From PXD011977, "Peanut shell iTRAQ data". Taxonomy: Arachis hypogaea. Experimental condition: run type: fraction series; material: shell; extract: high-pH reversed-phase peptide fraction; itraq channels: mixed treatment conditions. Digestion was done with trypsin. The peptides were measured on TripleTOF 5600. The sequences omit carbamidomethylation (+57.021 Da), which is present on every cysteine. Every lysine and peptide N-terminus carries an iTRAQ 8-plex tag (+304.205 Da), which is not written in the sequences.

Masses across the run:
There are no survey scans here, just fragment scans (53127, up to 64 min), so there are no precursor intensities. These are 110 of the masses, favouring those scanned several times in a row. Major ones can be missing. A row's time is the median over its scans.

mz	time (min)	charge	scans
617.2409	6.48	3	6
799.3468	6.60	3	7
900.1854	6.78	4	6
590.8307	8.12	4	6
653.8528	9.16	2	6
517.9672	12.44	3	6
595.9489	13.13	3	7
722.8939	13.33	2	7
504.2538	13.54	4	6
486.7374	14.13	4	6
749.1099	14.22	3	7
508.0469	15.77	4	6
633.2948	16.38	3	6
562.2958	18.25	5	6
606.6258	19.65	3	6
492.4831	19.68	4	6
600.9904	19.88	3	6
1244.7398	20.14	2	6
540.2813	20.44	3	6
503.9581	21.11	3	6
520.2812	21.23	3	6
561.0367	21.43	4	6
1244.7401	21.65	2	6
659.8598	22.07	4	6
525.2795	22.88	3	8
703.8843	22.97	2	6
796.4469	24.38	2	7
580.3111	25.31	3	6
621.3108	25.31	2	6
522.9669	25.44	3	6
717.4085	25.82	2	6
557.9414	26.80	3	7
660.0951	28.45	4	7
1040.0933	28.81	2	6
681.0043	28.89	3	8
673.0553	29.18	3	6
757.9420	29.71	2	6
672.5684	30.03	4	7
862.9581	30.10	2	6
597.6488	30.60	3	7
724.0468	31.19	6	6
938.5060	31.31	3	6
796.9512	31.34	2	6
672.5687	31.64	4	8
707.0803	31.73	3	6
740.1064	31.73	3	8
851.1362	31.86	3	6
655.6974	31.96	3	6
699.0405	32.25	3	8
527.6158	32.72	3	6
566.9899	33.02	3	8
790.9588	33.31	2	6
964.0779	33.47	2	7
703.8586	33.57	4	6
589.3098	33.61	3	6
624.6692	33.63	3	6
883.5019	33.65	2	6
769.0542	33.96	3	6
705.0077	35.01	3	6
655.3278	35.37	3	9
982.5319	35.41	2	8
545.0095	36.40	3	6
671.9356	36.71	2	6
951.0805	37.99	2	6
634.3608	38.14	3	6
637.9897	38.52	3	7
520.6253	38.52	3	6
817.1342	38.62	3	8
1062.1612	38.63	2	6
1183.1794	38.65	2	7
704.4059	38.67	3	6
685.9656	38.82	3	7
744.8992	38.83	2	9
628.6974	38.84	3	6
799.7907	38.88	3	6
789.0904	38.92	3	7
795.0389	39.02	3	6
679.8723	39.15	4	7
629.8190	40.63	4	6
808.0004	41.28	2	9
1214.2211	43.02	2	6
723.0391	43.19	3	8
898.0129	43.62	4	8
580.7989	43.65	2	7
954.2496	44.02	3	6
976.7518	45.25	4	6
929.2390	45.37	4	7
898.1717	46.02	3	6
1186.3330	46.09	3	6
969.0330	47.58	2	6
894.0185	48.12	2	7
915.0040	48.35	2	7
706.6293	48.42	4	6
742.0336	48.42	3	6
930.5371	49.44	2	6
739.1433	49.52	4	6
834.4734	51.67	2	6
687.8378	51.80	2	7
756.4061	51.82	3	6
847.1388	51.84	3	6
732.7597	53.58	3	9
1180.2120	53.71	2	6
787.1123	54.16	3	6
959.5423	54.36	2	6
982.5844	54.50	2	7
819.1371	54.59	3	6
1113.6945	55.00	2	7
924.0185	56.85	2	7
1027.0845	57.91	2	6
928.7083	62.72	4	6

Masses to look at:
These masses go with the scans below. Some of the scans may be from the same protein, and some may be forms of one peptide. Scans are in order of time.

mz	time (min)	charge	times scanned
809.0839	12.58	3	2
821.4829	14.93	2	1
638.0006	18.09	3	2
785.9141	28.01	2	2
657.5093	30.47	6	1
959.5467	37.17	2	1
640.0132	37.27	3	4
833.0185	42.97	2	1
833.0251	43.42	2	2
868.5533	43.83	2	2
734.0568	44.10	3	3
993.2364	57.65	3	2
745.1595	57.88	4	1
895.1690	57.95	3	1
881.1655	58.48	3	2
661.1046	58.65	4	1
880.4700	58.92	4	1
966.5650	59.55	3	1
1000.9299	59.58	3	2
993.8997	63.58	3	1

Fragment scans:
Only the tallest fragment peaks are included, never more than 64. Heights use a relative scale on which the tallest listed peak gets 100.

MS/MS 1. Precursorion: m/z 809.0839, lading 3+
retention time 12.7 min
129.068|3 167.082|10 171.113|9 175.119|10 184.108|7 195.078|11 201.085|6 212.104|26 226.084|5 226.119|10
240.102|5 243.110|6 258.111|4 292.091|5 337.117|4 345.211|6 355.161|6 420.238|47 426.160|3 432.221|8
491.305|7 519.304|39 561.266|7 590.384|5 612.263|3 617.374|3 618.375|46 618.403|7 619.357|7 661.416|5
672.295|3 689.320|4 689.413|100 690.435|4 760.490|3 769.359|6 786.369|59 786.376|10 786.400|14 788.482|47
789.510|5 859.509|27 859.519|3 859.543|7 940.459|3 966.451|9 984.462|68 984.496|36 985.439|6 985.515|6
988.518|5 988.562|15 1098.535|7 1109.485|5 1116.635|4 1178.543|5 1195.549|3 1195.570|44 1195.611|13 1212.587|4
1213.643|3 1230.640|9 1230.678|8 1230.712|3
ID: DVVAVAEQNPNPTPQEQER
Conf.: 0.99
Peaks accounted for:
175.12  y1
432.22  y3
561.27  y4
689.32  y5
786.38  y6
984.46  y8
1195.57  y10
420.24  b1
519.30  b2
618.38  b3
689.41  b4
788.48  b5
859.52  b6
988.56  b7
1116.64  b8
1230.68  b9
672.30  y5-NH3
769.36  y6-NH3
966.45  y8-H2O
1178.54  y10-NH3
1213.64  b9-NH3
590.38  a3
661.42  a4
760.49  a5
171.11  internal-VA
184.11  internal-NP-CO
201.09  internal-AE
212.10  internal-NP
226.12  internal-PQ
243.11  internal-QN
258.11  internal-EQ
355.16  internal-PQE
612.26  internal-PQEQE

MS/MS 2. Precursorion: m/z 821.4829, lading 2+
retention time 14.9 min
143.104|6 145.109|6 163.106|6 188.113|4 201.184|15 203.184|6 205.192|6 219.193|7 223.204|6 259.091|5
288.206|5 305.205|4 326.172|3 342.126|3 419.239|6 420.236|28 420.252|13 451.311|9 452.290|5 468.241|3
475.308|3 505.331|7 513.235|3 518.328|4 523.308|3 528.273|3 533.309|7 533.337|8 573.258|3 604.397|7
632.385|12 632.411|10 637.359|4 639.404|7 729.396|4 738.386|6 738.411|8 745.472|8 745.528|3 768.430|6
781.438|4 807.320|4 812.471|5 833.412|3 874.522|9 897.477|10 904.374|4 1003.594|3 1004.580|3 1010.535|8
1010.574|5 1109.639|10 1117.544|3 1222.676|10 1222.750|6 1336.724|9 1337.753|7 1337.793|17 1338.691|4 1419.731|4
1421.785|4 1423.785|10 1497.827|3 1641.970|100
ID: DIVIEETSK
Conf.: 0.99
Peaks accounted for:
451.31  y1
639.40  y3
768.43  y4
897.48  y5
1010.57  y6
1109.64  y7
420.24  b1
632.39  b3
745.47  b4
874.52  b5
505.33  a2
604.40  a3
812.47  p-H2O^2+

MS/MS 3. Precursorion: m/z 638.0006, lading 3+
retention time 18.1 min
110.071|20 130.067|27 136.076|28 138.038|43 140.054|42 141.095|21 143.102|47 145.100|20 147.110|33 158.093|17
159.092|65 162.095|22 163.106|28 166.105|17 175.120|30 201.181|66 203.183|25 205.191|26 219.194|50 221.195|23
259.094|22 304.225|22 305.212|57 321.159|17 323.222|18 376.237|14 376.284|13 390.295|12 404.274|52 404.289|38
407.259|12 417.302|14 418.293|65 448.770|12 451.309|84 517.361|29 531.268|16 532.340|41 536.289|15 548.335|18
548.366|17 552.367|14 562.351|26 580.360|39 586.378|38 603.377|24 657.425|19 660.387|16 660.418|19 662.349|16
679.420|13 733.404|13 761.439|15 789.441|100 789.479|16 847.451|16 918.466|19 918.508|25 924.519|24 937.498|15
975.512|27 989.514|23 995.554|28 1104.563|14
ID: VQAGEWEEVEK
Conf.: 0.99
Peaks accounted for:
580.36  y2
679.42  y3
937.50  y5
404.27  b1
532.34  b2
603.38  b3
660.39  b4
789.44  b5
975.51  b6
1104.56  b7
562.35  y2-H2O
376.28  a1
761.44  a5
159.09  immonium W
305.21  whole tag

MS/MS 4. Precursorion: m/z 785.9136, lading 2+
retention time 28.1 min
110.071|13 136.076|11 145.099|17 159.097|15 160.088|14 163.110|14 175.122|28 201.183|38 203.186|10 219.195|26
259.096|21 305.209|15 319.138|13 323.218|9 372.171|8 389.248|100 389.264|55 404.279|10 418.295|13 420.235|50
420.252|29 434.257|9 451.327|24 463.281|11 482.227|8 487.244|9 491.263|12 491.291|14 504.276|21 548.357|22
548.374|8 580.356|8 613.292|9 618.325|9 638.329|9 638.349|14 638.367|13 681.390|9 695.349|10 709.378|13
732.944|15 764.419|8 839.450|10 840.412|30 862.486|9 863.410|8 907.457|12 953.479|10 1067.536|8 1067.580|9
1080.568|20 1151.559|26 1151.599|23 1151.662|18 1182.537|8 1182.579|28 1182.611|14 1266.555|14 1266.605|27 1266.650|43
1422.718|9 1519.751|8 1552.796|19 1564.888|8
ID: DAFAMINN(+0.98)TLR
Conf.: 0.99
Peaks accounted for:
175.12  y1
389.25  y3
504.28  y4
618.33  y5
1080.57  y9
1151.60  y10
420.24  b1
638.35  b3
709.38  b4
840.41  b5
1067.54  b7
1182.58  b8
487.24  y4-NH3
1266.61  b9-NH3
463.28  a2
681.39  a4

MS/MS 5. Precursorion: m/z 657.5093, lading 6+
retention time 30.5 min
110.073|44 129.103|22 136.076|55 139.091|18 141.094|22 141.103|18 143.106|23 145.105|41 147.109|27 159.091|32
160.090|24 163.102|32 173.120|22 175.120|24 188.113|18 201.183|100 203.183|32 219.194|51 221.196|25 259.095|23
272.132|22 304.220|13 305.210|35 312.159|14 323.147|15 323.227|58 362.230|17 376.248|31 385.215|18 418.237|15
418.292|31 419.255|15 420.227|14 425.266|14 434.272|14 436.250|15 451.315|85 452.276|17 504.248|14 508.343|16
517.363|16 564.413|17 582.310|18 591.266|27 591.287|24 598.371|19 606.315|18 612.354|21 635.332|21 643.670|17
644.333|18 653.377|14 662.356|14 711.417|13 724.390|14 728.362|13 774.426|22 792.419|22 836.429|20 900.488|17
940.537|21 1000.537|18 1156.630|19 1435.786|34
ID: LEDEKPDHIENVLQSSLIDRPAGAISSQNR
Conf.: 0.90
Peaks accounted for:
175.12  y1
504.25  y4
591.29  y5
1000.54  y10
1156.63  y11
836.43  y16^2+
900.49  y17^2+
418.29  b1
662.36  b3
612.35  b5^2+
1435.79  b7
643.67  b11^3+
272.13  y2-NH3
385.22  internal-IDR
774.43  internal-DEKP
110.07  immonium H
305.21  whole tag

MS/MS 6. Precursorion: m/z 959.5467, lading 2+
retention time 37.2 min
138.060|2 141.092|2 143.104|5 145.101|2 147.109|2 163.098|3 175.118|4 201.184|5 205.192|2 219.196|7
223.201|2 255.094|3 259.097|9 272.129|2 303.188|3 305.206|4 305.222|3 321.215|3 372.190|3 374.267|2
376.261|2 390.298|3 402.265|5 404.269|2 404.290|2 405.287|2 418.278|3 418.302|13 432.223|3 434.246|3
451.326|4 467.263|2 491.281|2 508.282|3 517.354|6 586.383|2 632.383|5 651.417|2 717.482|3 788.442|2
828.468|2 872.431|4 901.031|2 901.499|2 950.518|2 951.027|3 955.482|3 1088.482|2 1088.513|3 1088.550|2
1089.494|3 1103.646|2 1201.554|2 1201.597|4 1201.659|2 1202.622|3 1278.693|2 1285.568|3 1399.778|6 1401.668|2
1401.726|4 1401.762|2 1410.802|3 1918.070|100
ID: IVSLLSESYNPHVR
Conf.: 0.99
Peaks accounted for:
175.12  y1
872.43  y7
1088.51  y9
1201.60  y10
1401.73  y12
418.30  b1
717.48  b4
1410.80  b10
491.28  y4-NH3
586.38  b3-H2O
390.30  a1
950.52  p-H2O^2+
951.03  p-NH3^2+
1918.07  p

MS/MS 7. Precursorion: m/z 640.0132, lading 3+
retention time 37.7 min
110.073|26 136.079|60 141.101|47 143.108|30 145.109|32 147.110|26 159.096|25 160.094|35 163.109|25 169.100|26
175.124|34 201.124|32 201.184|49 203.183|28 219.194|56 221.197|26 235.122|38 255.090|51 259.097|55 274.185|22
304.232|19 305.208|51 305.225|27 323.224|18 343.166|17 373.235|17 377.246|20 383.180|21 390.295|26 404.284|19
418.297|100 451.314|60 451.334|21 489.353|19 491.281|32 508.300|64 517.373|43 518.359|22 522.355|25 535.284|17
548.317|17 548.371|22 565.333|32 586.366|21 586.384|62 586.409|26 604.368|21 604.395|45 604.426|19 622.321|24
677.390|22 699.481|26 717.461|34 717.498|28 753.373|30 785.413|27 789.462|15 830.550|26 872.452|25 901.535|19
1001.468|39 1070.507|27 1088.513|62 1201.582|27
Same neutral mass as scan 6, at another charge. Recurring here: scan 6's b1, y9 and y10.
ID: IVSLLSESYNPHVR
Conf.: 0.99
Peaks accounted for:
274.19  y2
508.30  y4
785.41  y6
872.45  y7
1001.47  y8
1088.51  y9
1201.58  y10
418.30  b1
517.37  b2
604.40  b3
830.55  b5
491.28  y4-NH3
1070.51  y9-H2O
586.38  b3-H2O
699.48  b4-H2O
390.30  a1
110.07  immonium H

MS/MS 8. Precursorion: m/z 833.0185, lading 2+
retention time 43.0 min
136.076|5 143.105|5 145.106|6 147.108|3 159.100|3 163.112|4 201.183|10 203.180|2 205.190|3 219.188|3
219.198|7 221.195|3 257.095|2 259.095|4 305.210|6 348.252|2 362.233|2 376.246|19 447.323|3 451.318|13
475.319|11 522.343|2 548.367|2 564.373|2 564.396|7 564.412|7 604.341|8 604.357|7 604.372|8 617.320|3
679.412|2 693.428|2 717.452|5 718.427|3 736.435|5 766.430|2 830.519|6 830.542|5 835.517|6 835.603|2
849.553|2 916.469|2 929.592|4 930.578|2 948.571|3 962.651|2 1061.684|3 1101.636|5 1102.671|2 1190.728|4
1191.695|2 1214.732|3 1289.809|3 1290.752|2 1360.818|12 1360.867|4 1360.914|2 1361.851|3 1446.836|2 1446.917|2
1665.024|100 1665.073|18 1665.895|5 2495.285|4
ID: AVEILVGDLK
Conf.: 0.99
Peaks accounted for:
451.32  y1
564.40  y2
835.52  y5
1061.68  y7
1190.73  y8
1289.81  y9
376.25  b1
475.32  b2
604.36  b3
717.45  b4
830.52  b5
929.59  b6
1101.64  b8
1214.73  b9
718.43  y4-H2O
930.58  y6-H2O
522.34  y7-H2O^2+
348.25  a1
447.32  a2
305.21  whole tag

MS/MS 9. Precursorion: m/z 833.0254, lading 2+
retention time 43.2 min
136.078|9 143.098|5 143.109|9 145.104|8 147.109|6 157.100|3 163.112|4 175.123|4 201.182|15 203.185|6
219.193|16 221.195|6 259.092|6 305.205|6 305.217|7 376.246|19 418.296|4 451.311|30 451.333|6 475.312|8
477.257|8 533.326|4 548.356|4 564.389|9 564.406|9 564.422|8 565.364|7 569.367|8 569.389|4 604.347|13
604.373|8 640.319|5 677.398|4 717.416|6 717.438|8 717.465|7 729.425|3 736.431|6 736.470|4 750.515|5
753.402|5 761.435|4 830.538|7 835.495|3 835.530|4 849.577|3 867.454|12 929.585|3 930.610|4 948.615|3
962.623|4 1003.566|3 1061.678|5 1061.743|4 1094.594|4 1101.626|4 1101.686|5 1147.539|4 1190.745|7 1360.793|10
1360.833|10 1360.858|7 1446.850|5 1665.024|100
Same precursor as scan 8 and at about the same time. Recurring here: that scan's b5, b6, b8, y1, y2, y5, y7 and y8.
ID: AVEILVGDLK
Conf.: 0.99
Peaks accounted for:
451.31  y1
564.41  y2
736.43  y4
835.53  y5
948.62  y6
1061.68  y7
1190.75  y8
376.25  b1
475.31  b2
604.35  b3
717.44  b4
830.54  b5
929.59  b6
1101.63  b8
930.61  y6-H2O
1665.02  p

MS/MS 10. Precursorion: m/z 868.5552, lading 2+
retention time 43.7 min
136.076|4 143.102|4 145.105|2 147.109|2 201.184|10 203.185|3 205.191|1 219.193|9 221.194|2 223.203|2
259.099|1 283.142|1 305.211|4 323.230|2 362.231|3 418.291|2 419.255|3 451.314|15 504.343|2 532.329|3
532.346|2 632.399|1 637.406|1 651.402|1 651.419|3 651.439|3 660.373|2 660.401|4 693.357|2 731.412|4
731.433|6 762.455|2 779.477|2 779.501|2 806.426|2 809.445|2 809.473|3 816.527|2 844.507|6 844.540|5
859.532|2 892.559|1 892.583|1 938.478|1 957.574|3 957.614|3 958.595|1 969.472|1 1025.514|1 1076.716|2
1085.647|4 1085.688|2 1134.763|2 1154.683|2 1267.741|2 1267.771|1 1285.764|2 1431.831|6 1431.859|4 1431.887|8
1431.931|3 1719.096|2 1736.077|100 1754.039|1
ID: GGLQALLQSIK
Conf.: 0.99
Peaks accounted for:
451.31  y1
651.44  y3
779.50  y4
892.58  y5
1076.72  y7
362.23  b1
419.26  b2
532.35  b3
660.40  b4
731.43  b5
844.51  b6
957.61  b7
1085.65  b8
1285.76  b10
762.46  y4-NH3
1154.68  b9-H2O
1267.77  b10-H2O
504.34  a3
816.53  a6
859.53  p-H2O^2+
305.21  whole tag

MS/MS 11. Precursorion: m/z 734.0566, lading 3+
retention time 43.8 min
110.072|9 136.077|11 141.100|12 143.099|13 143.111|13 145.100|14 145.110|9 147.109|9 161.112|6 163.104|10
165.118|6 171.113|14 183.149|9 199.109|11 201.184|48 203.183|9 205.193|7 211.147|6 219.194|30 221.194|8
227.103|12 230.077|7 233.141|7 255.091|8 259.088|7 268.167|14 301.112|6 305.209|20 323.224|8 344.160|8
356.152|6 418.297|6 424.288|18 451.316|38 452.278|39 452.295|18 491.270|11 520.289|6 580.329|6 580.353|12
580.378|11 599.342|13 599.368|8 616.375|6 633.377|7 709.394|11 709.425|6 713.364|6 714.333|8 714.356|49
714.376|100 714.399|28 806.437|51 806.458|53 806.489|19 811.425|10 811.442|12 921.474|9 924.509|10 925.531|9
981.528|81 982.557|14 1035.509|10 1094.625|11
ID: FFDPLGLANDPEEK
Conf.: 0.99
Peaks accounted for:
451.32  y1
580.35  y2
709.39  y3
806.46  y4
921.47  y5
1035.51  y6
452.28  b1
599.34  b2
714.38  b3
811.43  b4
924.51  b5
981.53  b6
1094.63  b7
424.29  a1
301.11  internal-AND
305.21  whole tag

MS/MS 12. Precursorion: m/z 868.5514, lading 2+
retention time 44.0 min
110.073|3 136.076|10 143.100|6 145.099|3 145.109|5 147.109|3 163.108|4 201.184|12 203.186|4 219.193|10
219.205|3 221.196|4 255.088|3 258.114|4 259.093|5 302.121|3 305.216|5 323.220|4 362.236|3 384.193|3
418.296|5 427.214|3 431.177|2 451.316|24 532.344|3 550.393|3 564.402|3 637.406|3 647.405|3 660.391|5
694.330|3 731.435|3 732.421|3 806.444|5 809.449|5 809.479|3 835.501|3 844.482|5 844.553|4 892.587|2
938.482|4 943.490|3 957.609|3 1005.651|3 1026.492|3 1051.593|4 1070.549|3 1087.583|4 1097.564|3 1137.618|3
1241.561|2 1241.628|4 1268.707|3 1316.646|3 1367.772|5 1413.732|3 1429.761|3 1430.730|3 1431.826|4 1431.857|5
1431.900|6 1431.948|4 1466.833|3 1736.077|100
The same precursor as scan 10 and at about the same time. Recurring here: that scan's b1, b3, b4, b5, b7, y1 and y5.
ID: GGLQALLQSIK
Conf.: 0.90
Peaks accounted for:
451.32  y1
564.40  y2
892.59  y5
1005.65  y6
362.24  b1
532.34  b3
660.39  b4
731.44  b5
957.61  b7
1736.08  p

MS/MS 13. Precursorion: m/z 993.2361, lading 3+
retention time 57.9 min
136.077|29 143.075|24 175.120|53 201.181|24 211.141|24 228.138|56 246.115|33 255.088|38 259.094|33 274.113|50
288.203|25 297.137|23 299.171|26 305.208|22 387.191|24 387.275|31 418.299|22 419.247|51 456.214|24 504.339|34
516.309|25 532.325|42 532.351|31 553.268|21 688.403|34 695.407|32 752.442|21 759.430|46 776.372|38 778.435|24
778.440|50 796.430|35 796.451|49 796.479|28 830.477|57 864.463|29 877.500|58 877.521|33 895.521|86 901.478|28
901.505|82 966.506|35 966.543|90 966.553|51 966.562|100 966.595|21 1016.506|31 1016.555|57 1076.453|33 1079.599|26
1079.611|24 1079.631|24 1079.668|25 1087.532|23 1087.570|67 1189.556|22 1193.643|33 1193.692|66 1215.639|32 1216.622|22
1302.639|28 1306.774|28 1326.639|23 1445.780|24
ID: NLYTVAINLVQTQQADAAATAEVLR
Conf.: 0.99
Peaks accounted for:
175.12  y1
288.20  y2
387.28  y3
516.31  y4
688.40  y6
759.43  y7
830.48  y8
901.51  y9
1016.56  y10
1087.57  y11
1215.64  y12
419.25  b1
695.41  b3
796.45  b4
895.52  b5
966.55  b6
1079.63  b7
1193.69  b8
1306.77  b9
1326.64  y13-NH3
778.44  b4-H2O
877.50  b5-H2O
504.34  a2
299.17  internal-AIN
136.08  immonium Y

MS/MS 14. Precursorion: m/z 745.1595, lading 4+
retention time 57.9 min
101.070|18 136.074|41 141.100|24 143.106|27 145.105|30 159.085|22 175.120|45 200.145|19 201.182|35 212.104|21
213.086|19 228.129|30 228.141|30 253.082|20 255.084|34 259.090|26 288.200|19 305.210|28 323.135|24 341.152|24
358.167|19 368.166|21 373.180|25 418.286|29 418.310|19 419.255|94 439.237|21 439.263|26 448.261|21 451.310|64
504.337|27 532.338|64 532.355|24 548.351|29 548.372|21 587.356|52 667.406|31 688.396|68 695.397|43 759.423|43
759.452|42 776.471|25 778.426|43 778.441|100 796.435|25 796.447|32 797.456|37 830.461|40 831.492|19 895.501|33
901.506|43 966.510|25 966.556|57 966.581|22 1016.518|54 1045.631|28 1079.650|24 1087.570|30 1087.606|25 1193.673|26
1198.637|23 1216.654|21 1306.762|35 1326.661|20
The same neutral mass as scan 13, in a different charge state and at about the same time. Recurring here: that scan's b9, y1, y2, y6, y7, y8, y9 and y11.
ID: NLYTVAINLVQTQQADAAATAEVLR
Conf.: 0.99
Peaks accounted for:
175.12  y1
288.20  y2
587.36  y5
688.40  y6
759.42  y7
830.46  y8
901.51  y9
1016.52  y10
1087.57  y11
419.26  b1
532.34  b2
695.40  b3
796.45  b4
966.56  b6
1079.65  b7
1193.67  b8
1306.76  b9
1326.66  y13-NH3
778.44  b4-H2O
504.34  a2
667.41  a3
101.07  immonium Q
136.07  immonium Y
305.21  whole tag

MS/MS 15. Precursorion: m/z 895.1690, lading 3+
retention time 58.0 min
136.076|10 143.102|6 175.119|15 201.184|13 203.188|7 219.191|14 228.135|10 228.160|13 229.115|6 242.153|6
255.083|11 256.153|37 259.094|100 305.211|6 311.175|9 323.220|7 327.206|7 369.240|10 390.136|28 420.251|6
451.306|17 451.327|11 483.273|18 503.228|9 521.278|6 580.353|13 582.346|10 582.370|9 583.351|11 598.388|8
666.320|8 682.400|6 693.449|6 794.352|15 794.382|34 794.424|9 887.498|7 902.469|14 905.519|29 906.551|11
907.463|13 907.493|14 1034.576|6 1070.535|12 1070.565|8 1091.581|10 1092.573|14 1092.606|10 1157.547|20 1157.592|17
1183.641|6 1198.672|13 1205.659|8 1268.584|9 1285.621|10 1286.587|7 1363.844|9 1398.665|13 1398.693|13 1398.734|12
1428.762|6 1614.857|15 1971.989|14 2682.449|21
ID: TERPLPAEVMADIEDIFK picked at isotope +1
Conf.: 0.55
Peaks accounted for:
451.33  y1
598.39  y2
1183.64  y7
1198.67  b8
1428.76  b10
1614.86  b12
1971.99  b15
2682.45  p
305.21  whole tag

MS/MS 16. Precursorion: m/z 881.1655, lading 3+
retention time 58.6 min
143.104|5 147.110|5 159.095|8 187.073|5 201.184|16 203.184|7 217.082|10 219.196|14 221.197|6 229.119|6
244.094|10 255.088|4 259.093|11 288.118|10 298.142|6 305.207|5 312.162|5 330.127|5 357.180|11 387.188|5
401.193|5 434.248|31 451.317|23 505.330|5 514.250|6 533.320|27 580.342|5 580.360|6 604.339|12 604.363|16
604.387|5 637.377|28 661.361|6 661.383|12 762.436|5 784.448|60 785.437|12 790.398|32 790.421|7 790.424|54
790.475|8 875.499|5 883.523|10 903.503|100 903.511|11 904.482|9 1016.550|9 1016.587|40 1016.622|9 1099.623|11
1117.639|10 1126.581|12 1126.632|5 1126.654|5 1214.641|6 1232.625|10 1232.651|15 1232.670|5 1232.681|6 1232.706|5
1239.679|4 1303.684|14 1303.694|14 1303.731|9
ID: EVAGELITDAVIDQVFGEK
Conf.: 0.99
Peaks accounted for:
451.32  y1
580.36  y2
637.38  y3
784.45  y4
883.52  y5
1239.68  y8
434.25  b1
533.32  b2
604.36  b3
661.38  b4
790.42  b5
903.51  b6
1016.59  b7
1117.64  b8
1232.67  b9
1303.69  b10
661.36  y9-NH3^2+
1099.62  b8-H2O
1214.64  b9-H2O
505.33  a2
187.07  internal-GE
217.08  internal-TD
229.12  internal-ID
244.09  internal-DQ
288.12  internal-TDA
387.19  internal-TDAV

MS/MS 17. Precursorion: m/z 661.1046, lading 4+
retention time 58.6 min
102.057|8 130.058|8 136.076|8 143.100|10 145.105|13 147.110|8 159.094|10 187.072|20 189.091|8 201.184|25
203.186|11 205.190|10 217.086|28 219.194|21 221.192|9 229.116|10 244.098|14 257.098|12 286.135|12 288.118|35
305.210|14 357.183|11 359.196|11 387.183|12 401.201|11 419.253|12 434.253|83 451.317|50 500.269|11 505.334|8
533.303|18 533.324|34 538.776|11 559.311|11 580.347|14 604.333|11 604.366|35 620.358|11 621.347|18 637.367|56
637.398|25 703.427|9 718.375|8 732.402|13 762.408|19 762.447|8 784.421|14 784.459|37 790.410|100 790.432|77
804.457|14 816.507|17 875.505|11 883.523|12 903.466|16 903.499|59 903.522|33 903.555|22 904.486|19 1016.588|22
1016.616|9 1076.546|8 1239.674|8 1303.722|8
Same neutral mass as scan 16, at another charge and at about the same time. Recurring here: scan 16's b5, b6, b7, b10, y1, y4, y5 and y8.
ID: EVAGELITDAVIDQVFGEK
Conf.: 0.99
Peaks accounted for:
451.32  y1
784.46  y4
883.52  y5
1239.67  y8
620.36  y8^2+
434.25  b1
533.32  b2
604.37  b3
790.43  b5
903.50  b6
1016.59  b7
1303.72  b10
505.33  a2
288.12  internal-TDA
102.06  immonium E

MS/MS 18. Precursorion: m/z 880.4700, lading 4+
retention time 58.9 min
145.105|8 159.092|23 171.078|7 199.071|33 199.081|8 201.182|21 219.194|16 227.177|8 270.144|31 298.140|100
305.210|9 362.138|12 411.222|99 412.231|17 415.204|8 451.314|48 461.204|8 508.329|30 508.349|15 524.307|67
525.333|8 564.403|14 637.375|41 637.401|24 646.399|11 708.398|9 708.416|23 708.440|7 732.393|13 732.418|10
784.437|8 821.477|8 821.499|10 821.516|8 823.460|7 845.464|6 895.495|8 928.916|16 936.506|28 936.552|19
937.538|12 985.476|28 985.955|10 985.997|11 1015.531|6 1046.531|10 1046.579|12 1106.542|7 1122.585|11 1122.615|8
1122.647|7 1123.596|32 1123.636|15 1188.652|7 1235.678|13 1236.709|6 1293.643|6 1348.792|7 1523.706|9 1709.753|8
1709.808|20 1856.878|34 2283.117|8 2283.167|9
ID: FTSNLEDFHQADFIIEAIVESEDIK
Conf.: 0.90
Peaks accounted for:
451.31  y1
564.40  y2
895.50  y5
1123.60  y7
1236.71  y8
1709.81  b12
1856.88  b13
985.48  b14^2+
1106.54  b16^2+
2283.12  b17
823.46  y12-NH3^2+
1122.59  y17-NH3^2+
525.33  a2
305.21  whole tag

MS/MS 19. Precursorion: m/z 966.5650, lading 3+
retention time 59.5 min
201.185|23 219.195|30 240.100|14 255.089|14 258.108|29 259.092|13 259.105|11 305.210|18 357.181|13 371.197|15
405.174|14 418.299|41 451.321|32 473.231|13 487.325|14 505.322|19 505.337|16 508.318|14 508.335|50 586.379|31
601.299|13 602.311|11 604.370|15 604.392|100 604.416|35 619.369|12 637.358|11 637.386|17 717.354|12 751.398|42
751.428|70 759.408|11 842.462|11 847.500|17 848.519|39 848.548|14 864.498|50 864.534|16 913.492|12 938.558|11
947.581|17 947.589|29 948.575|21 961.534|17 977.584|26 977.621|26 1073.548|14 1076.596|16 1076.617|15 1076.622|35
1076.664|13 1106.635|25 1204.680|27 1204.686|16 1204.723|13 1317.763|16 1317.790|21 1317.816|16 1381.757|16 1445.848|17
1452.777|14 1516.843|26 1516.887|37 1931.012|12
ID: LSVPFVEQLQAFQELINEGK
Conf.: 0.99
Peaks accounted for:
451.32  y1
508.34  y2
637.39  y3
751.43  y4
864.50  y5
977.58  y6
1106.64  y7
1381.76  y9
1452.78  y10
418.30  b1
505.32  b2
604.39  b3
848.52  b5
947.59  b6
1076.62  b7
1204.69  b8
1317.76  b9
1445.85  b10
1516.89  b11
619.37  y3-H2O
847.50  y5-NH3
487.33  b2-H2O
586.38  b3-H2O
240.10  internal-EQ-H2O
258.11  internal-EQ
405.17  internal-FQE
601.30  internal-PFVEQ
305.21  whole tag

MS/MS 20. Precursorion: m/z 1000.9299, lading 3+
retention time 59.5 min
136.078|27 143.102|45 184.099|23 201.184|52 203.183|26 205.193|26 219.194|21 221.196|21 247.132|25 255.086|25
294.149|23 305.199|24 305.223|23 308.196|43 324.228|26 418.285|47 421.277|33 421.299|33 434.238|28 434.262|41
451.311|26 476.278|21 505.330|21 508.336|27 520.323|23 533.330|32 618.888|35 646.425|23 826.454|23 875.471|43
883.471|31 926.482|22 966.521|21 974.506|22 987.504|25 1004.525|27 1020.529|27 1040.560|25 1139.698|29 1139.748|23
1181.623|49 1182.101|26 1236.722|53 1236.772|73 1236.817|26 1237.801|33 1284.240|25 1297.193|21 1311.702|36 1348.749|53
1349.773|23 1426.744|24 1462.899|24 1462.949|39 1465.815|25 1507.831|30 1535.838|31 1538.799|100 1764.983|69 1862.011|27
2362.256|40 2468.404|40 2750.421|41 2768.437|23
ID: EVLTYIERDDILPPIIVLQTLSR
Conf.: 0.90
Peaks accounted for:
476.28  y4
1139.70  y10
1236.77  y11
618.89  y11^2+
1462.95  y13
2468.40  y21
1284.24  y22^2+
434.26  b1
533.33  b2
1538.80  b10
826.45  b11^2+
1764.98  b12
1862.01  b13
505.33  a2
308.20  internal-LPP
324.23  internal-ILP
136.08  immonium Y

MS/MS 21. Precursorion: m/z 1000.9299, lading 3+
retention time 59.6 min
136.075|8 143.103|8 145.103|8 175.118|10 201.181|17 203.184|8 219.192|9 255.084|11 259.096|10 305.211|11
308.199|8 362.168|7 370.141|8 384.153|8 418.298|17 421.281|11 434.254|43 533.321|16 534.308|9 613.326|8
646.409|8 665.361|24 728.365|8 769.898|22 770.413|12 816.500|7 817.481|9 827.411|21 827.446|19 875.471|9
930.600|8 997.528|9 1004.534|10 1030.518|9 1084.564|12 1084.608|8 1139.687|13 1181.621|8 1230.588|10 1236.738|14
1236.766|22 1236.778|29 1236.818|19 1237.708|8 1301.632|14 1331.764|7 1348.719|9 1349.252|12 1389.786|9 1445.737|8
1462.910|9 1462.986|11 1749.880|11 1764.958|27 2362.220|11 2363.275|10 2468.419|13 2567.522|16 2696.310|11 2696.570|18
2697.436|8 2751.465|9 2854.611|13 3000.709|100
Same precursor as scan 20 and at about the same time. Shared peaks include scan 20's b1, b2, b12, y11 and y21.
ID: EVLTYIERDDILPPIIVLQTLSR
Conf.: 0.90
Peaks accounted for:
175.12  y1
816.50  y7
1236.77  y11
1462.91  y13
2468.42  y21
2567.52  y22
434.25  b1
533.32  b2
646.41  b3
769.90  b10^2+
1764.96  b12
1084.61  b16-NH3^2+
3000.71  p
421.28  internal-ILPP
136.08  immonium Y
305.21  whole tag

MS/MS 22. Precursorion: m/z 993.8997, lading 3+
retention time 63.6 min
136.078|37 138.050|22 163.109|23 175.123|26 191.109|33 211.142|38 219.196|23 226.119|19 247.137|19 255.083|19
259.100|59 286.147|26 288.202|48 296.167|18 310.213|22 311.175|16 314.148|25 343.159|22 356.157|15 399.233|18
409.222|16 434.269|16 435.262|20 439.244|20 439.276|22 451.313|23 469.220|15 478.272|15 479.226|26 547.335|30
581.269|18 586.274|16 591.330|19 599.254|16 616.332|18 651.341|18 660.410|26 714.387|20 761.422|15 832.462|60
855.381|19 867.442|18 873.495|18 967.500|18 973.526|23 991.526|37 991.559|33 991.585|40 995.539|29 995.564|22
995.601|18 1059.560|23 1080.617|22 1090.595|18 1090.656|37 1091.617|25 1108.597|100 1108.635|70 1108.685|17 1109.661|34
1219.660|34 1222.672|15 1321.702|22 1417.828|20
ID: ELLGDYLPLVELTEVPSFTSALLR
Conf.: 0.90
Peaks accounted for:
288.20  y2
660.41  y6
991.56  y9
1219.66  y11
547.34  b2
832.46  b5
995.54  b6
1108.64  b7
1417.83  b10
439.24  y8-NH3^2+
1090.60  b7-H2O
310.21  internal-PLV
136.08  immonium Y

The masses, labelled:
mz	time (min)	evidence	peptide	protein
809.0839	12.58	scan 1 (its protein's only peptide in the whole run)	DVVAVAEQNPNPTPQEQER	CRAL-TRIO domain-containing protein (A0A445A6E5) (rests on one peptide)
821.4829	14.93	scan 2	DIVIEETSK	Sucrose-phosphatase (A0A445E7P4)
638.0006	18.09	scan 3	VQAGEWEEVEK	CTLH domain-containing protein (A0A444YJL3)
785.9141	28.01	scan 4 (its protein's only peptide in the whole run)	DAFAMINN(+0.98)TLR	CRAL-TRIO domain-containing protein (A0A445A6E5) (rests on one peptide)
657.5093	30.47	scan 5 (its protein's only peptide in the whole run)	LEDEKPDHIENVLQSSLIDRPAGAISSQNR	a variant or close relative of GB1/RHD3-type G domain-containing protein (A0A445DIT1) (rests on one peptide)
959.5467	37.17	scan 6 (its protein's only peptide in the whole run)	IVSLLSESYNPHVR	26S proteasome non-ATPase regulatory subunit 1 homolog (A0A444ZUD7) (rests on one peptide)
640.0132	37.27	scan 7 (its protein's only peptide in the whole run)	IVSLLSESYNPHVR	26S proteasome non-ATPase regulatory subunit 1 homolog (A0A444ZUD7) (rests on one peptide)
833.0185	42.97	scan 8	AVEILVGDLK	CTLH domain-containing protein (A0A444YJL3)
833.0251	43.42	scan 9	AVEILVGDLK	CTLH domain-containing protein (A0A444YJL3)
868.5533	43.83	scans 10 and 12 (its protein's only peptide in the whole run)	GGLQALLQSIK	PPIase cyclophilin-type domain-containing protein (A0A445A451) (rests on one peptide)
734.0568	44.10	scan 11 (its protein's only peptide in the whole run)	FFDPLGLANDPEEK	Chlorophyll a-b binding protein, chloroplastic (A0A444X279) (rests on one peptide)
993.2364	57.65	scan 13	NLYTVAINLVQTQQADAAATAEVLR	Vacuolar protein sorting-associated protein 11 homolog (A0A445EBG8)
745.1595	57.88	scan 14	NLYTVAINLVQTQQADAAATAEVLR	Vacuolar protein sorting-associated protein 11 homolog (A0A445EBG8)
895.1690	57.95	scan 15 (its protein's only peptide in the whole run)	TERPLPAEVMADIEDIFK picked at isotope +1 (uncertain)	NADP-dependent oxidoreductase domain-containing protein (A0A445EDQ7), if the peptide is right (rests on one peptide)
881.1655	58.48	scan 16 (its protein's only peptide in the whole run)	EVAGELITDAVIDQVFGEK	DUF1682 family protein (A0A444ZCB5) (rests on one peptide)
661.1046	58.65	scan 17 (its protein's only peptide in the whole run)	EVAGELITDAVIDQVFGEK	DUF1682 family protein (A0A444ZCB5) (rests on one peptide)
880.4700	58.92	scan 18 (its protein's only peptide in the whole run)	FTSNLEDFHQADFIIEAIVESEDIK	3-hydroxybutyryl-CoA dehydrogenase (A0A445DYE4) (rests on one peptide)
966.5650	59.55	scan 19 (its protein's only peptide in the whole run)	LSVPFVEQLQAFQELINEGK	NADP-dependent oxidoreductase domain-containing protein (A0A445EDQ7) (rests on one peptide)
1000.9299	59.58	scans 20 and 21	EVLTYIERDDILPPIIVLQTLSR	Vacuolar protein sorting-associated protein 11 homolog (A0A445EBG8)
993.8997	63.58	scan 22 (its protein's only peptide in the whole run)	ELLGDYLPLVELTEVPSFTSALLR	TIR domain-containing protein (A0A444XYQ8) (rests on one peptide)

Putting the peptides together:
- Scans 1 and 4: 2 peptides of CRAL-TRIO domain-containing protein (Ahy_B03g067310, A0A445A6E5). These scans cover residues 83-101 and 175-185 of its 487 residues.
- Scans 3, 8 and 9: 2 peptides of CTLH domain-containing protein (Ahy_B06g080976, A0A444YJL3). These scans cover residues 45-55 and 93-102 of its 1130 residues.
- Scans 13, 14, 20 and 21: 2 peptides of Vacuolar protein sorting-associated protein 11 homolog (Ahy_A02g006981, A0A445EBG8). These scans cover residues 462-486 and 883-905 of its 1069 residues.